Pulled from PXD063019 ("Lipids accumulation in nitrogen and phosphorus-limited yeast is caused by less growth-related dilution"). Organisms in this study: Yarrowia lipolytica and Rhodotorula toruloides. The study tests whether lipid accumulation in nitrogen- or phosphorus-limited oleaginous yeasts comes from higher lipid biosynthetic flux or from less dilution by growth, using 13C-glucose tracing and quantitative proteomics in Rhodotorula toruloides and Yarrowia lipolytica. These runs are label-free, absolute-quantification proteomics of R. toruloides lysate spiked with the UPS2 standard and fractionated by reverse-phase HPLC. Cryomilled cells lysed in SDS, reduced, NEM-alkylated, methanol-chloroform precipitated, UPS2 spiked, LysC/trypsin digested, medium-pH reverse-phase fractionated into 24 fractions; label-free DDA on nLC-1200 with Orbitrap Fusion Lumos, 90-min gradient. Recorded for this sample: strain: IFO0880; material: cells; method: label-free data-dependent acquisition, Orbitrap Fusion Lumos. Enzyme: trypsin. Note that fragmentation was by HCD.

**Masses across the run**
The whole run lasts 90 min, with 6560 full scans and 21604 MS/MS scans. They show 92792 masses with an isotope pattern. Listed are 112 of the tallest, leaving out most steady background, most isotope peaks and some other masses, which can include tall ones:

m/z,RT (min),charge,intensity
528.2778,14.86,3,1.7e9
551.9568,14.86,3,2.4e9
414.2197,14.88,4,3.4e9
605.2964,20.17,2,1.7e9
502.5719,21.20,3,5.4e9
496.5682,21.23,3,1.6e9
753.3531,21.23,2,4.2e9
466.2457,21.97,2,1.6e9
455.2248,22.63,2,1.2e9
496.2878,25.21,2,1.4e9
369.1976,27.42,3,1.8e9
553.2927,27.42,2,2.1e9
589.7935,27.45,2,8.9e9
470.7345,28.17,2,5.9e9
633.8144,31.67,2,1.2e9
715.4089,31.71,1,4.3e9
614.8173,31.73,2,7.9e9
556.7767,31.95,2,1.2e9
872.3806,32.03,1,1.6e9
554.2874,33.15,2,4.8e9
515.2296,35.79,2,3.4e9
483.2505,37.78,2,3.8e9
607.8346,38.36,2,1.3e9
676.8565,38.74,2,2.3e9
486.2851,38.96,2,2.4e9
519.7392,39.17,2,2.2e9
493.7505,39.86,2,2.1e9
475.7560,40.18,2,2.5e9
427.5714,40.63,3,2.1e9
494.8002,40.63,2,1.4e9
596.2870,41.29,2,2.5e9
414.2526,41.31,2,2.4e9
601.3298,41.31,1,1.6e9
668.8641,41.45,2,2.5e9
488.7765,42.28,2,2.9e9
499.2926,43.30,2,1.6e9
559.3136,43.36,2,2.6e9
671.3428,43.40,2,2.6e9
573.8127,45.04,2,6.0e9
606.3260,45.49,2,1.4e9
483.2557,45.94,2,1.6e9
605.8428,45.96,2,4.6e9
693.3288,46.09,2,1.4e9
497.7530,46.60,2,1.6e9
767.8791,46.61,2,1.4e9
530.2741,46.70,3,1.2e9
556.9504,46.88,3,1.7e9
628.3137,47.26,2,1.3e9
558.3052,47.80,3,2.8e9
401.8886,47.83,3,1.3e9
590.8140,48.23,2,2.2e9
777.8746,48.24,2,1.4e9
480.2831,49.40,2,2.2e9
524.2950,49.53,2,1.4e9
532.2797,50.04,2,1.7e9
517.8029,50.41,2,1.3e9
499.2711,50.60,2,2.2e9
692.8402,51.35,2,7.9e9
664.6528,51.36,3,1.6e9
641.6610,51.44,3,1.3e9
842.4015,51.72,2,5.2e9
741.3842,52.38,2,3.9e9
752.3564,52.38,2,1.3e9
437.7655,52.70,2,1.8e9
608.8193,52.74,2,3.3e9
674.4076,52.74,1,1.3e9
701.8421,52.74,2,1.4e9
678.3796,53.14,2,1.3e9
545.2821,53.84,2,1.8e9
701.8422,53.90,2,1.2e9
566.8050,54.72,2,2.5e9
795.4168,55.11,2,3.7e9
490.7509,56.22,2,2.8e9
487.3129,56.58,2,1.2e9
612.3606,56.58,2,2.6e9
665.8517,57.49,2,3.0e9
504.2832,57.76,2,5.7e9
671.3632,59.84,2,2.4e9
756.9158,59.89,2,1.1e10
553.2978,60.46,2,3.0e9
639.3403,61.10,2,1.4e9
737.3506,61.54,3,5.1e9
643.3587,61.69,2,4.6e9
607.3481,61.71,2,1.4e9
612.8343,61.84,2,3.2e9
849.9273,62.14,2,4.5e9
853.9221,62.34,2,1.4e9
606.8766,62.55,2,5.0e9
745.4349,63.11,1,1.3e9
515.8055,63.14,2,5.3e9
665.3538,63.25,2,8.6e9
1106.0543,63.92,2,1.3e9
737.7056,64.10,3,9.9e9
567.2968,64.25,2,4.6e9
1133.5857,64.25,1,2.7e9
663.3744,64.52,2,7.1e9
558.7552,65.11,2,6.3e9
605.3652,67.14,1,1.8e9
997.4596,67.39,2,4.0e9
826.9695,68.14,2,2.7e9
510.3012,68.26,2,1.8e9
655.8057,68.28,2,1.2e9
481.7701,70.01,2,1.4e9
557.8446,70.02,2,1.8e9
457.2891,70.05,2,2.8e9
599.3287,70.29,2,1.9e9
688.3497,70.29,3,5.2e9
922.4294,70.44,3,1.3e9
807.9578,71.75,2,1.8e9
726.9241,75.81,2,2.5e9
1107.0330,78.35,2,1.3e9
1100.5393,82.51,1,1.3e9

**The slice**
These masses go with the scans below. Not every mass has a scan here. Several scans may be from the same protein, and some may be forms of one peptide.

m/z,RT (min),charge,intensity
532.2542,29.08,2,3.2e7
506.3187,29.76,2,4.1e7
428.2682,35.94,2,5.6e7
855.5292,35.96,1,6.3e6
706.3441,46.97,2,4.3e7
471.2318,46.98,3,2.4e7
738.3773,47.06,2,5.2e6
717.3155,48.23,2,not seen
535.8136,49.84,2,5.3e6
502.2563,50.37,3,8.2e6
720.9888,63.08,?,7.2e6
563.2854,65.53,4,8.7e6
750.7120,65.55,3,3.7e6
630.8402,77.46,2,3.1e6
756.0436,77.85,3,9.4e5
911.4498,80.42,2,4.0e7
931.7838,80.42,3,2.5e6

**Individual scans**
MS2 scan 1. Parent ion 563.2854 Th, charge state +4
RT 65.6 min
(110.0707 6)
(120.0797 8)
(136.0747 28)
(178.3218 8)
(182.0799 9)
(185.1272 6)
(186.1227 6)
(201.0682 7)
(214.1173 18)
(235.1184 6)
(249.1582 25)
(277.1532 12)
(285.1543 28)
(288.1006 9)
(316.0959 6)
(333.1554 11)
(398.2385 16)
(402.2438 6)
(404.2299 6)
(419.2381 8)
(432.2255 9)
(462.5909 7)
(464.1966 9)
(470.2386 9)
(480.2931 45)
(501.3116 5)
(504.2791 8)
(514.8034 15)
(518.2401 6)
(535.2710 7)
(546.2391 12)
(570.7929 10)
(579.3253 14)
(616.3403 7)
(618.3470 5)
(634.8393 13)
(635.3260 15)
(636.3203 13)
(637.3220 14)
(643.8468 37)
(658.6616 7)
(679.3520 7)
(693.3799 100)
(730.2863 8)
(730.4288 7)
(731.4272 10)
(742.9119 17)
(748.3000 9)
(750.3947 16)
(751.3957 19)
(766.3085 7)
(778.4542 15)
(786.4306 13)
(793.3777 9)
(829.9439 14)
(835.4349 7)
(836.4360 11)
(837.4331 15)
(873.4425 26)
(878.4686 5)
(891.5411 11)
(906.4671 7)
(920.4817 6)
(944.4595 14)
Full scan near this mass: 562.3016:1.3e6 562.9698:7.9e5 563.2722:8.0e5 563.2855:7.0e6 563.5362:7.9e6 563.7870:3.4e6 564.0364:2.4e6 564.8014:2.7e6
Putative peptide: LYC[Nethylmaleimide]SSSVVEEHLNALPHVK (very strong)
Assigned peaks: y12++ = 693.38; y4+ = 480.29; y11++ = 643.85; immonium Y = 136.07; a2+ = 249.16; y13++ = 742.91; y7+ = 778.45; y9++ = 514.80; y15++ = 829.94; y10++ = 579.33; y14++ = 786.43; y11-H2O++ = 634.84; b2+ = 277.15; y8+ = 891.54; b6-H2O+ = 748.30; internal C[Nethylmaleimide]S-CO = 288.10; y12+++ = 462.59; b6+ = 766.31; y17+++ = 658.66; immonium H = 110.07; internal PH = 235.12; internal C[Nethylmaleimide]S = 316.10; internal AL = 185.13
Another precursor seems to contribute: RVYPYAVSLMETVR (3+), giving b3+ = 419.24; y4+ = 504.28; b5+ = 679.35; b6+ = 750.39; y7+ = 835.43

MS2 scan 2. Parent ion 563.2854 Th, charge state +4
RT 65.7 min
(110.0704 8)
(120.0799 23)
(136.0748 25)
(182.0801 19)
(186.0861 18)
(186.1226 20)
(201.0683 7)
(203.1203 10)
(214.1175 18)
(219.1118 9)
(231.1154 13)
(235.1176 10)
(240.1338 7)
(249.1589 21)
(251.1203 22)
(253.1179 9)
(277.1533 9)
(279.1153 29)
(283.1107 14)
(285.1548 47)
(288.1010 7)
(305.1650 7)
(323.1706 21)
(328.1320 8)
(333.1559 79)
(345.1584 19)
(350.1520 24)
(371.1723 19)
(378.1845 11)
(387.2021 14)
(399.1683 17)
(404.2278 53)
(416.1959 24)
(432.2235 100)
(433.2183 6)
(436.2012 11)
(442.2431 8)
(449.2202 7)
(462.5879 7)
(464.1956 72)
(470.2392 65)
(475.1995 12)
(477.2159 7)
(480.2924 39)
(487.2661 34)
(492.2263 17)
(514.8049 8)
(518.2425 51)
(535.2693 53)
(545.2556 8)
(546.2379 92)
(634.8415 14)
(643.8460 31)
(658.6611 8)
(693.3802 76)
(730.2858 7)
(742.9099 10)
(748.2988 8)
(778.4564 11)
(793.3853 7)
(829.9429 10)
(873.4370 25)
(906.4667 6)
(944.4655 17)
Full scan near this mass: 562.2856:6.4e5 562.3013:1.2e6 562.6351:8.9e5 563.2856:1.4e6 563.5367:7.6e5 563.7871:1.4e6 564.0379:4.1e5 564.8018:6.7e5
The same precursor as scan 1 and at about the same time. The peaks in common include that scan's y7+, y9++, y11++, y12++, y12+++, y13++, y15++ and y17+++.
Putative peptide: LYC[Nethylmaleimide]SSSVVEEHLNALPHVK (strong)
Assigned peaks: y12++ = 693.38; y4+ = 480.29; y11++ = 643.85; immonium Y = 136.07; a2+ = 249.16; y11-H2O++ = 634.84; y7+ = 778.46; y13++ = 742.91; y15++ = 829.94; b2+ = 277.15; y17+++ = 658.66; y9++ = 514.80; immonium H = 110.07; b6-H2O+ = 748.30; a3+ = 477.22; y12+++ = 462.59

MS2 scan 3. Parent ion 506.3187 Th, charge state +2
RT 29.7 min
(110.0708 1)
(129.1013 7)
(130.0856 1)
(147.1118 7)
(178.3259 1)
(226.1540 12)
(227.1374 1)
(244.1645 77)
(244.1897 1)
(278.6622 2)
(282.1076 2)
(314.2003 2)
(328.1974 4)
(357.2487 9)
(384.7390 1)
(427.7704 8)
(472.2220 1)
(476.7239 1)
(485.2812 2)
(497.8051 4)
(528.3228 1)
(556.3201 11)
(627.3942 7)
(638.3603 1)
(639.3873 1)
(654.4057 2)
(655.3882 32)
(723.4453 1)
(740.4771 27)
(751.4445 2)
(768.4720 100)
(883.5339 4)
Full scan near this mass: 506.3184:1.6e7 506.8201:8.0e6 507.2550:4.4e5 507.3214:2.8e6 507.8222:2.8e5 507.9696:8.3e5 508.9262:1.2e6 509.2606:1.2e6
Putative peptide: RLSQAVLPK (very strong)
Assigned peaks: b7+ = 768.47; y2+ = 244.16; b6+ = 655.39; a7+ = 740.48; y2-H2O+ = 226.15; b5+ = 556.32; y3+ = 357.25; a6+ = 627.39; y1-H2O+ = 129.10; y1+ = 147.11; precursor-NH3++ = 497.81; b6++ = 328.20; b5++ = 278.66; b4+ = 485.28; b7-NH3+ = 751.44; a5+ = 528.32; b7++ = 384.74; b6-NH3+ = 638.36; y1-NH3+ = 130.09; y2-NH3+ = 227.14

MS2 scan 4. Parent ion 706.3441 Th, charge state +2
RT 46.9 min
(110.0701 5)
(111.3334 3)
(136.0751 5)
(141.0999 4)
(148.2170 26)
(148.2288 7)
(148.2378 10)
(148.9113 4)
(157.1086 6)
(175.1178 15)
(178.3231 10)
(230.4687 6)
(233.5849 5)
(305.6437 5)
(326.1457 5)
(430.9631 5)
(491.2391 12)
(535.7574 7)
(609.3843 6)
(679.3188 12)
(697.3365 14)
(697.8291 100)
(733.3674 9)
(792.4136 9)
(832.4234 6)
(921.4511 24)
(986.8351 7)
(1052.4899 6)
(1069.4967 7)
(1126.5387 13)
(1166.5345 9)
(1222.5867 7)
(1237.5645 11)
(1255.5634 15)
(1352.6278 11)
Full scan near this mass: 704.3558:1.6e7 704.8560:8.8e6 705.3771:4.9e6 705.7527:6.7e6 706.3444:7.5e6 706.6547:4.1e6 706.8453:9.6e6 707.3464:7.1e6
Putative peptide: REYMVIEMNAR (very strong)
Assigned peaks: precursor-NH3++ = 697.83; b7+ = 921.45; y10+ = 1255.56; y1+ = 175.12; precursor-H2O++ = 697.34; y9+ = 1126.54; b5+ = 679.32; y4+ = 491.24; b10+ = 1237.56; b9+ = 1166.53; y6+ = 733.37; b6+ = 792.41; b8+ = 1052.49; y1-H2O+ = 157.11; y7+ = 832.42; immonium Y = 136.08

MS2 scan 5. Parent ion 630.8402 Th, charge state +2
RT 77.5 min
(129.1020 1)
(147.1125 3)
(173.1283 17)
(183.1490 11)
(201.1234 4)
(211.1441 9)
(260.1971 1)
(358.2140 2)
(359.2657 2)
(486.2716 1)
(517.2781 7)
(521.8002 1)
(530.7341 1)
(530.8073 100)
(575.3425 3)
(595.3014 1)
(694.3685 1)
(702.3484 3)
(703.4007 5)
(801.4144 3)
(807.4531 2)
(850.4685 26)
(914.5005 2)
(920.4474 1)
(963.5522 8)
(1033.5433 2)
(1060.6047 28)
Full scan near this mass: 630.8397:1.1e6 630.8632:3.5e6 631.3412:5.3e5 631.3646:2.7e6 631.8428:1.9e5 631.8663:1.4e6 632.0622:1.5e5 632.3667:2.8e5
Putative peptide: VGAPEIVFSWR (strong)
Assigned peaks: y8++ = 517.28; y8+ = 1033.54; y6+ = 807.45; y5+ = 694.37; a2+ = 129.10; y4+ = 595.30

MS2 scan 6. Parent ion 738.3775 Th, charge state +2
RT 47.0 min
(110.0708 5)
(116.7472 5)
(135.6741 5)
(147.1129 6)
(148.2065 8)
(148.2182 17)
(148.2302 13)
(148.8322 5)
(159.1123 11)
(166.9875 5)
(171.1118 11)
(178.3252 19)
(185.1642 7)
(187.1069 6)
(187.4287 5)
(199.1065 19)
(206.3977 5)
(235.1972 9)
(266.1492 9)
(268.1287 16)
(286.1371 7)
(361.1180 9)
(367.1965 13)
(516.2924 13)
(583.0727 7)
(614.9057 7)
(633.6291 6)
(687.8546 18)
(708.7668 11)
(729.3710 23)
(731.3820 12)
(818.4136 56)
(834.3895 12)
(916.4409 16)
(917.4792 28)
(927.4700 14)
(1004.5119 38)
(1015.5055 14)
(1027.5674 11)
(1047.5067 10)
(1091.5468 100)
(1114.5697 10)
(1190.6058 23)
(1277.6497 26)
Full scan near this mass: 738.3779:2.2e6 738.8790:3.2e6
Putative peptide: TPSVSSVSSQPFPR (very strong)
Assigned peaks: y10+ = 1091.55; y7+ = 818.41; y9+ = 1004.51; y8+ = 917.48; y12+ = 1277.65; precursor-H2O++ = 729.37; y11+ = 1190.61; b2+ = 199.11; y13++ = 687.85; b3-H2O+ = 268.13; y4+ = 516.29; b4-H2O+ = 367.20; y6+ = 731.38; a2+ = 171.11; internal SV-CO = 159.11; b3+ = 286.14; internal SV = 187.11

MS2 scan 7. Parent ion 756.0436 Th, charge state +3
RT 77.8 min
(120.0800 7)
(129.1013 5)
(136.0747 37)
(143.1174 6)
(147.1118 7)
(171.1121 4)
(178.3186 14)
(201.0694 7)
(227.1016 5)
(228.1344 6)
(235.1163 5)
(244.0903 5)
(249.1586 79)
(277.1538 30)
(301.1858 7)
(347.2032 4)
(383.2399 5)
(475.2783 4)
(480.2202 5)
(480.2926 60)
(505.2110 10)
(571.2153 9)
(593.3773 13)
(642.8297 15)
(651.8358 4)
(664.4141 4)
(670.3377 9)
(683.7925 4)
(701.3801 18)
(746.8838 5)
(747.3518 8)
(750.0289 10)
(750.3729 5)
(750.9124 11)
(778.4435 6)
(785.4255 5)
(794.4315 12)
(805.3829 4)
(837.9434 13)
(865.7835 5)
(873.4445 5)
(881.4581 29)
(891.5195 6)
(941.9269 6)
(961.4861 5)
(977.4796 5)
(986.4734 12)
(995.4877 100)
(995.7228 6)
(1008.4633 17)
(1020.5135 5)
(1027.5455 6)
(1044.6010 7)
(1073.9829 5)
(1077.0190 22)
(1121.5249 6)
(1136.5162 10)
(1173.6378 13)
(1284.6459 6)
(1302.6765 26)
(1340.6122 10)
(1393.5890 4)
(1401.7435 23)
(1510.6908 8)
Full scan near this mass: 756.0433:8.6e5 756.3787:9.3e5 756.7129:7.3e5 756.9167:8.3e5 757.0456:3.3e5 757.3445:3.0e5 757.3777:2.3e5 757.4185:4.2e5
Compared with scan 1, the neutral mass is about 16.00 Da heavier. Recurring here: scan 1's b2+ and y4+. Moved by the same mass, divided by the ion's charge: that scan's y12++ to 701.38, y13++ to 750.91, y14++ to 794.43, y15++ to 837.94.
Putative peptide: LYC[Nethylmaleimide]SSSVVEEH[Oxidation]LNALPHVK (moderate)
Assigned peaks: y17++ = 995.49; a2+ = 249.16; y4+ = 480.29; immonium Y = 136.07; b2+ = 277.15; y16++ = 881.46; y11+ = 1302.68; y12+ = 1401.74; y18++ = 1077.02; y12++ = 701.38; y5+ = 593.38; y15++ = 837.94; y10+ = 1173.64; y14++ = 794.43; y17-H2O++ = 986.47; y13++ = 750.91; b3+ = 505.21; y1+ = 147.11; y9+ = 1044.60; internal LN = 228.13; y14-H2O++ = 785.43; y3+ = 383.24; precursor-NH3+++ = 750.37; y1-H2O+ = 129.10; y6+ = 664.41

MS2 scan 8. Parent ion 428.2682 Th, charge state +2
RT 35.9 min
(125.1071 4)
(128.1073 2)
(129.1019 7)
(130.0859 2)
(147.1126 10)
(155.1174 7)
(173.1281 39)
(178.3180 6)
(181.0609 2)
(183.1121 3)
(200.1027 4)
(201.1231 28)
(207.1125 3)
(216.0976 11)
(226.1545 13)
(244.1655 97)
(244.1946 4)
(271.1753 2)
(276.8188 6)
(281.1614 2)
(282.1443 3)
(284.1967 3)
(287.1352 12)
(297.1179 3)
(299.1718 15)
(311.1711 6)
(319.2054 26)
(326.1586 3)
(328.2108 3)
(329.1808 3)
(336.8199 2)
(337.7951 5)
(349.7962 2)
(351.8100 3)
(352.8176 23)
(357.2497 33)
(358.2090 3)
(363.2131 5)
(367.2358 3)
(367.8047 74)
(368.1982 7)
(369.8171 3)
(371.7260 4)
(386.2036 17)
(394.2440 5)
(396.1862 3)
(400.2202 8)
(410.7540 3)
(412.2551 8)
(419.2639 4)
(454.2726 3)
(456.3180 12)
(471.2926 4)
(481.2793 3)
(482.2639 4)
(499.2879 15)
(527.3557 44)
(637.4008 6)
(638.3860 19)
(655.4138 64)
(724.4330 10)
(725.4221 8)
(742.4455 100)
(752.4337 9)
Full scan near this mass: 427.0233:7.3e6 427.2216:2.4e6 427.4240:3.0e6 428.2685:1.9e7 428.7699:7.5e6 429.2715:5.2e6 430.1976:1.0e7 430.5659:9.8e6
Against scan 3, the neutral mass is about 156.10 Da lighter. The peaks in common include that scan's y1+, y2+ and y3+. Shifted by that mass: that scan's b4+ to 329.18 (b3+ here), b5+ to 400.22 (b4+ here), b6+ to 499.29 (b5+ here).
Putative peptide: LSQAVLPK (very strong)
Assigned peaks: y7+ = 742.45; y2+ = 244.17; y6+ = 655.41; y5+ = 527.36; a2+ = 173.13; y3+ = 357.25; b2+ = 201.12; y6-NH3+ = 638.39; internal SQAV = 386.20; b5+ = 499.29; internal QAV = 299.17; y2-H2O+ = 226.15; internal SQA = 287.14; y4+ = 456.32; internal SQ = 216.10; y7-H2O+ = 724.43; y1+ = 147.11; b4+ = 400.22; internal QAVL = 412.26; y7-NH3+ = 725.42; y1-H2O+ = 129.10; b3-H2O+ = 311.17; y7-NH3++ = 363.21; internal QA = 200.10; precursor-H2O++ = 419.26; y7++ = 371.73; b5-NH3+ = 482.26; a5+ = 471.29; b3+ = 329.18; b5-H2O+ = 481.28; internal AVL = 284.20; b2-H2O+ = 183.11; y6++ = 328.21; y1-NH3+ = 130.09

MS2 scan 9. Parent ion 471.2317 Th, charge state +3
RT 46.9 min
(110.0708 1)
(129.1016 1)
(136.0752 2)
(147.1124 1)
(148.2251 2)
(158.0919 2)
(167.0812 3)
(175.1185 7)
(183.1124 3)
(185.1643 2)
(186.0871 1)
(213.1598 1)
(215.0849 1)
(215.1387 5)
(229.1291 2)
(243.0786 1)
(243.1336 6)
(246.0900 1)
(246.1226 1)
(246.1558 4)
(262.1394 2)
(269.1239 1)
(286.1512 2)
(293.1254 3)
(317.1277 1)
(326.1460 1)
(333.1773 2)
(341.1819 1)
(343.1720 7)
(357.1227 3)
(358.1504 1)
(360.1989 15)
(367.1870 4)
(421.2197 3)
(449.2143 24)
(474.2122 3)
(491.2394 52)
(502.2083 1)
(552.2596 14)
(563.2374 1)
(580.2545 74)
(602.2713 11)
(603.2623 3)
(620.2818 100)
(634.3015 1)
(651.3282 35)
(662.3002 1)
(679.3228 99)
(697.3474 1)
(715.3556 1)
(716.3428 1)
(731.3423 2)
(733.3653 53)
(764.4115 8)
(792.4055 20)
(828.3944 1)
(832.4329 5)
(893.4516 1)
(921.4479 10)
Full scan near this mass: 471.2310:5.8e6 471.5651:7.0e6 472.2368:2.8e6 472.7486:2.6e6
The same neutral mass as scan 4, in a different charge state and at about the same time. Shared peaks include that scan's b5+, b6+, b7+, y1+, y4+, y6+ and y7+.
Putative peptide: REYMVIEMNAR (very strong)
Assigned peaks: y5+ = 620.28; b5+ = 679.32; b4+ = 580.25; y6+ = 733.37; y4+ = 491.24; a5+ = 651.33; b3+ = 449.21; b6+ = 792.41; y3+ = 360.20; a4+ = 552.26; y5-H2O+ = 602.27; b7+ = 921.45; a6+ = 764.41; y1+ = 175.12; y3-NH3+ = 343.17; internal IE = 243.13; internal IE-CO = 215.14; y7+ = 832.43; y2+ = 246.16; y6++ = 367.19; a3+ = 421.22; y4-NH3+ = 474.21; internal VI-CO = 185.16; y2-NH3+ = 229.13; b2+ = 286.15; immonium Y = 136.08; y1-NH3+ = 158.09; y6-H2O+ = 715.36; a7+ = 893.45; b2-NH3+ = 269.12; y4++ = 246.12; internal VI = 213.16; internal MNA = 317.13; y6-NH3+ = 716.34; b5-NH3+ = 662.30; internal MN = 246.09; internal NA = 186.09

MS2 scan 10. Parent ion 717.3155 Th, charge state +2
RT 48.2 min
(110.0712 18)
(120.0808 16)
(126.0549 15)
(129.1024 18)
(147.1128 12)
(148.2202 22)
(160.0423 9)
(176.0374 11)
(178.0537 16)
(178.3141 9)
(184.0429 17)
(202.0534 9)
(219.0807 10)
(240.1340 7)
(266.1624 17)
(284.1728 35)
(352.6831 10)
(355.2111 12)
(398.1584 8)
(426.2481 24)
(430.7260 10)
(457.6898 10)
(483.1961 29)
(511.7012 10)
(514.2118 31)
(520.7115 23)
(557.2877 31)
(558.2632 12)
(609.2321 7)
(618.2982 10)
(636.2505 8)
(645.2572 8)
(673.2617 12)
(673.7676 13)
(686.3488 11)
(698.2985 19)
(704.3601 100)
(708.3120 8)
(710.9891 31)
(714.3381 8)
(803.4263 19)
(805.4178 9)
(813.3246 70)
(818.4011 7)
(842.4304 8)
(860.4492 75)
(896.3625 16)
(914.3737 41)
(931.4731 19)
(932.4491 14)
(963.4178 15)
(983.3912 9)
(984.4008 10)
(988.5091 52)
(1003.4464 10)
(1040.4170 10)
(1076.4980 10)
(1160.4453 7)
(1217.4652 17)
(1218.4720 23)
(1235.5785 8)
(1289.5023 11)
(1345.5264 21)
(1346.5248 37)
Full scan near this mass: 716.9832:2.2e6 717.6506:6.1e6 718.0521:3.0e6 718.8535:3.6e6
Putative peptide: none found

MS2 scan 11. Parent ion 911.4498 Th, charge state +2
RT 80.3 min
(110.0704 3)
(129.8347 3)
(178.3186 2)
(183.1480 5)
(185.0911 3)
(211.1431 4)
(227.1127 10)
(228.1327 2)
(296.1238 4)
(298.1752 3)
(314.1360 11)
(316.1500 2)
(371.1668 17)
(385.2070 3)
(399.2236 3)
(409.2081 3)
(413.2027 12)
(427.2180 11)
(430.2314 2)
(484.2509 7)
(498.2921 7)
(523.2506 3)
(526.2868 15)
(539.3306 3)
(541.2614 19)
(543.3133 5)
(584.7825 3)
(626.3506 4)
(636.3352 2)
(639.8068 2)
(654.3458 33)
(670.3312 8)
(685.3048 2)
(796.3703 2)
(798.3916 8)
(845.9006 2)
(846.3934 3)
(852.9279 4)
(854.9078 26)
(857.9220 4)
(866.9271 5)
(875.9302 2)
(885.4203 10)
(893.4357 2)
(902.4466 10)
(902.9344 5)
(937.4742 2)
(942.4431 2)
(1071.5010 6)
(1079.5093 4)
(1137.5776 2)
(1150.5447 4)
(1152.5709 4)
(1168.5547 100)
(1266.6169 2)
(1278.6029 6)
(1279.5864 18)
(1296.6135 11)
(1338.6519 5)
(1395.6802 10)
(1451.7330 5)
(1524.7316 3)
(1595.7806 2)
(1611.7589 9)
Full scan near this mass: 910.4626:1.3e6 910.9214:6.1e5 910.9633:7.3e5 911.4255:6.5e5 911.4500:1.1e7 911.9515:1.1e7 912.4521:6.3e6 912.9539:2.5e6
Putative peptide: IPSEVQPWSQWIGSHA (very strong)
Assigned peaks: y10+ = 1168.55; b6+ = 654.35; y15++ = 854.91; internal PSEVQ = 541.26; y11-NH3+ = 1279.59; y4+ = 371.17; b5+ = 526.29; internal PSEV = 413.20; y11+ = 1296.61; b4+ = 427.22; internal PSE = 314.14; precursor-H2O++ = 902.45; y12+ = 1395.68; y8+ = 885.42; y2+ = 227.11; y14+ = 1611.76; y6+ = 670.33; y7+ = 798.39; y5+ = 484.25; a5+ = 498.29; y11-H2O+ = 1278.60; y9+ = 1071.50; b15++ = 866.93; precursor-NH3++ = 902.93; a2+ = 183.15; b12+ = 1451.73; b11+ = 1338.65; internal PSE-H2O = 296.12; b15-H2O++ = 857.92; y10-H2O+ = 1150.54; b2+ = 211.14; a6+ = 626.35; b10+ = 1152.57; internal PS = 185.09; immonium H = 110.07; y10++ = 584.78; b4-H2O+ = 409.21; y15-NH3++ = 846.39; a4+ = 399.22; y13+ = 1524.73; b3+ = 298.18; internal PWSQW = 685.30; y11-H2O++ = 639.81; y15-H2O++ = 845.90; b8+ = 937.47; b6-H2O+ = 636.34; internal SEV = 316.15; b14+ = 1595.78; internal VQ = 228.13

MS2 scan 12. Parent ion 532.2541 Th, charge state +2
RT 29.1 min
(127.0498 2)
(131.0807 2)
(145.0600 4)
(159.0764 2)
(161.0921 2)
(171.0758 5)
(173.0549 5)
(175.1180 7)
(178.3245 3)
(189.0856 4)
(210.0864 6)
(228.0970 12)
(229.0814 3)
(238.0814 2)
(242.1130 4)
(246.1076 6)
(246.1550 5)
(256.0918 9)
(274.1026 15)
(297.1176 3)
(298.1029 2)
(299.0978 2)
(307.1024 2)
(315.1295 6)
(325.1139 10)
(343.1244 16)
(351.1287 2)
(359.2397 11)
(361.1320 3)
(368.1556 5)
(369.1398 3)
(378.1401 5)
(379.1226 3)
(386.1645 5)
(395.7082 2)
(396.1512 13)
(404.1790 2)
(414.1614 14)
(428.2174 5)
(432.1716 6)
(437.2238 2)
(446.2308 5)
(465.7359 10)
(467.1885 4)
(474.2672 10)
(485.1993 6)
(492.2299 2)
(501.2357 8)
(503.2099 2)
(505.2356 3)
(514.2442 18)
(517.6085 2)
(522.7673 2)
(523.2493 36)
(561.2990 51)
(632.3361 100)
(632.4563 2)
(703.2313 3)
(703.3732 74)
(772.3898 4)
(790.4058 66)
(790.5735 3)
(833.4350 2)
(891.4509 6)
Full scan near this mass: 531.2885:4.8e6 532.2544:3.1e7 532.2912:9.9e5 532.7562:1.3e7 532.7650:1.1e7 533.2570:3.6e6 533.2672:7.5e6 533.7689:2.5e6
Putative peptide: DGTSAASDLAR (very strong)
Assigned peaks: y6+ = 632.34; y7+ = 703.37; y8+ = 790.41; y5+ = 561.30; precursor-H2O++ = 523.25; b4-H2O+ = 343.12; b3+ = 274.10; b5-H2O+ = 414.16; y3+ = 359.24; y4+ = 474.27; y10-H2O++ = 465.74; b3-H2O+ = 256.09; y1+ = 175.12; b5+ = 432.17; b6-H2O+ = 485.20; a3+ = 246.11; y9+ = 891.45; y9++ = 446.23; b2+ = 173.05; internal TS-H2O = 171.08; y2+ = 246.16; a2+ = 145.06; internal TS = 189.09; y8-H2O+ = 772.39; b4+ = 361.13; internal GT-CO = 131.08; b6+ = 503.21; internal TS-CO = 161.09; internal GT = 159.08; y9-H2O++ = 437.22; y8++ = 395.71; a5+ = 404.18

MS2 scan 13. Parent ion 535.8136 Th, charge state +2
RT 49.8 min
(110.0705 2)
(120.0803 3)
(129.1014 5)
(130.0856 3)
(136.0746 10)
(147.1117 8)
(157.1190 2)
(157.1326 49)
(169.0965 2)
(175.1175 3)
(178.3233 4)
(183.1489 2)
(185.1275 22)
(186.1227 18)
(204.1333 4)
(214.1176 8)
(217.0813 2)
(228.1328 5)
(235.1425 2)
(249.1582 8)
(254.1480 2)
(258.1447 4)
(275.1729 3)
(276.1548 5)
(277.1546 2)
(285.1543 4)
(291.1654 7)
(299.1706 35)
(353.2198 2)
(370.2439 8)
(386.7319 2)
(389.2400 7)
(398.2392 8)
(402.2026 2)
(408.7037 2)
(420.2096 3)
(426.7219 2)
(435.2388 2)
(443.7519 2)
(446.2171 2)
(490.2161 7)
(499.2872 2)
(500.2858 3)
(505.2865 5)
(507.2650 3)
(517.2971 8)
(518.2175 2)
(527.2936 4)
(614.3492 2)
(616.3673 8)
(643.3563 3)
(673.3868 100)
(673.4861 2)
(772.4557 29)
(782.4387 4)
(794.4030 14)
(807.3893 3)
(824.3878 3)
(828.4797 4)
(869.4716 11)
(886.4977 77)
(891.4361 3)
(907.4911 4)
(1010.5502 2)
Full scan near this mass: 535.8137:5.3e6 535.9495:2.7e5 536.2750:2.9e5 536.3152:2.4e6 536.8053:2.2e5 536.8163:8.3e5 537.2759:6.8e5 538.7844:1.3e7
Putative peptide: ALNVGVQLEK (very strong)
Assigned peaks: y6+ = 673.39; y8+ = 886.50; a2+ = 157.13; b3+ = 299.17; y7+ = 772.46; b2+ = 185.13; internal NV-CO = 186.12; y8-NH3+ = 869.47; y1+ = 147.11; y5+ = 616.37; b4+ = 398.24; y4+ = 517.30; internal NV = 214.12; a4+ = 370.24; y3+ = 389.24; internal LN = 228.13; y2+ = 276.15; y1-H2O+ = 129.10; internal GVQ = 285.15; b9-NH3+ = 907.49; y2-H2O+ = 258.14; y1-NH3+ = 130.09; y8++ = 443.75; y8-NH3++ = 435.24; y4-H2O+ = 499.29; y7++ = 386.73

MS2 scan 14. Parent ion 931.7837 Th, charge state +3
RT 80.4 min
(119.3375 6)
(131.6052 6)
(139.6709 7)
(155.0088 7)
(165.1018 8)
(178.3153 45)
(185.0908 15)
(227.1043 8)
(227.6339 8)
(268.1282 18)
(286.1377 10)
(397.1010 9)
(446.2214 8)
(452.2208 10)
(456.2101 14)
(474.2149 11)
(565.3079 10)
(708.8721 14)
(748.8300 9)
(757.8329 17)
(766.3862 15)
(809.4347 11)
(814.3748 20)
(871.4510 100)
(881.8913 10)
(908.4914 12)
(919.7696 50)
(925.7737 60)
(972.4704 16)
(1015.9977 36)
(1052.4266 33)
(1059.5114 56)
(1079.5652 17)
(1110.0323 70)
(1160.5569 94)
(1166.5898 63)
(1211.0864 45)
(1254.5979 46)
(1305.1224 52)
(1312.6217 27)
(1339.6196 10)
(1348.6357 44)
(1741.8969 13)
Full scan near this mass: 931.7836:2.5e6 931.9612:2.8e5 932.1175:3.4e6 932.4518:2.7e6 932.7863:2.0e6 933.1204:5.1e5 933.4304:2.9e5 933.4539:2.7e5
Putative peptide: PSTSTTTSSSDPLDHLSGNVLMLGGYR (very strong)
Assigned peaks: y16++ = 871.45; y22++ = 1160.56; y21++ = 1110.03; y11+ = 1166.59; precursor-H2O+++ = 925.77; y20++ = 1059.51; y25++ = 1305.12; y24++ = 1254.60; y23++ = 1211.09; y26++ = 1348.64; y19++ = 1016.00; b11+ = 1052.43; b16++ = 814.37; b3-H2O+ = 268.13; b15++ = 757.83; y10+ = 1079.57; y18++ = 972.47; y14++ = 766.39; b2+ = 185.09; b5-H2O+ = 456.21; y13++ = 708.87; y16+ = 1741.90; y8+ = 908.49; y7+ = 809.43; b5+ = 474.21; y26-H2O++ = 1339.62; y5+ = 565.31; b3+ = 286.14; y4+ = 452.22; b15-H2O++ = 748.83; a5+ = 446.22

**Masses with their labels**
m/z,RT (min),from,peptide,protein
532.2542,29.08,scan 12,DGTSAASDLAR,Ammonium-dependent carbamoyl phosphate synthetase (A0A061AEN9)
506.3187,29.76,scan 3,RLSQAVLPK,Ammonium-dependent carbamoyl phosphate synthetase (A0A061AEN9)
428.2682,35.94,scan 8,LSQAVLPK,Ammonium-dependent carbamoyl phosphate synthetase (A0A061AEN9)
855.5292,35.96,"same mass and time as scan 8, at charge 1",LSQAVLPK,Ammonium-dependent carbamoyl phosphate synthetase (A0A061AEN9)
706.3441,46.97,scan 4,REYMVIEMNAR,Ammonium-dependent carbamoyl phosphate synthetase (A0A061AEN9)
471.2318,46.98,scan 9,REYMVIEMNAR,Ammonium-dependent carbamoyl phosphate synthetase (A0A061AEN9)
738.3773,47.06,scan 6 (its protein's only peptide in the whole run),TPSVSSVSSQPFPR,Magnesium transporter NIPA-domain containing protein (A0A0K3CPJ0) (rests on one peptide)
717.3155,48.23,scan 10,no label,-
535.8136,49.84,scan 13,ALNVGVQLEK,Ammonium-dependent carbamoyl phosphate synthetase (A0A061AEN9)
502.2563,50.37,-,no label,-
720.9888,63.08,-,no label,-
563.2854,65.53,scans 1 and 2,LYC[Nethylmaleimide]SSSVVEEHLNALPHVK,Ammonium-dependent carbamoyl phosphate synthetase (A0A061AEN9)
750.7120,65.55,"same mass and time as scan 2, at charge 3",LYC[Nethylmaleimide]SSSVVEEHLNALPHVK,Ammonium-dependent carbamoyl phosphate synthetase (A0A061AEN9)
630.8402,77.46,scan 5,VGAPEIVFSWR,Uncharacterized protein (A0A2S9ZZ54)
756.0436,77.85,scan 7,LYC[Nethylmaleimide]SSSVVEEH[Oxidation]LNALPHVK (uncertain),"Ammonium-dependent carbamoyl phosphate synthetase (A0A061AEN9), if the peptide is right"
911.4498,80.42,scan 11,IPSEVQPWSQWIGSHA,Ammonium-dependent carbamoyl phosphate synthetase (A0A061AEN9)
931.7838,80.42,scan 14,PSTSTTTSSSDPLDHLSGNVLMLGGYR,Uncharacterized protein (A0A2S9ZZ54)

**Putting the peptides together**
- Scans 1, 2, 3, 4, 8, 9, 11, 12 and 13: 7 peptides of Ammonium-dependent carbamoyl phosphate synthetase (RHTO0S_01e12508g, A0A061AEN9). These scans cover residues 66-85, 179-188, 374-384, 1058-1076 and 1165-1180 of its 1180 residues. Scan 7 may belong here too.
- Scans 5 and 14: 2 peptides of Uncharacterized protein (AAT19DRAFT_10561, A0A2S9ZZ54). These scans cover residues 190-216 and 406-416 of its 784 residues.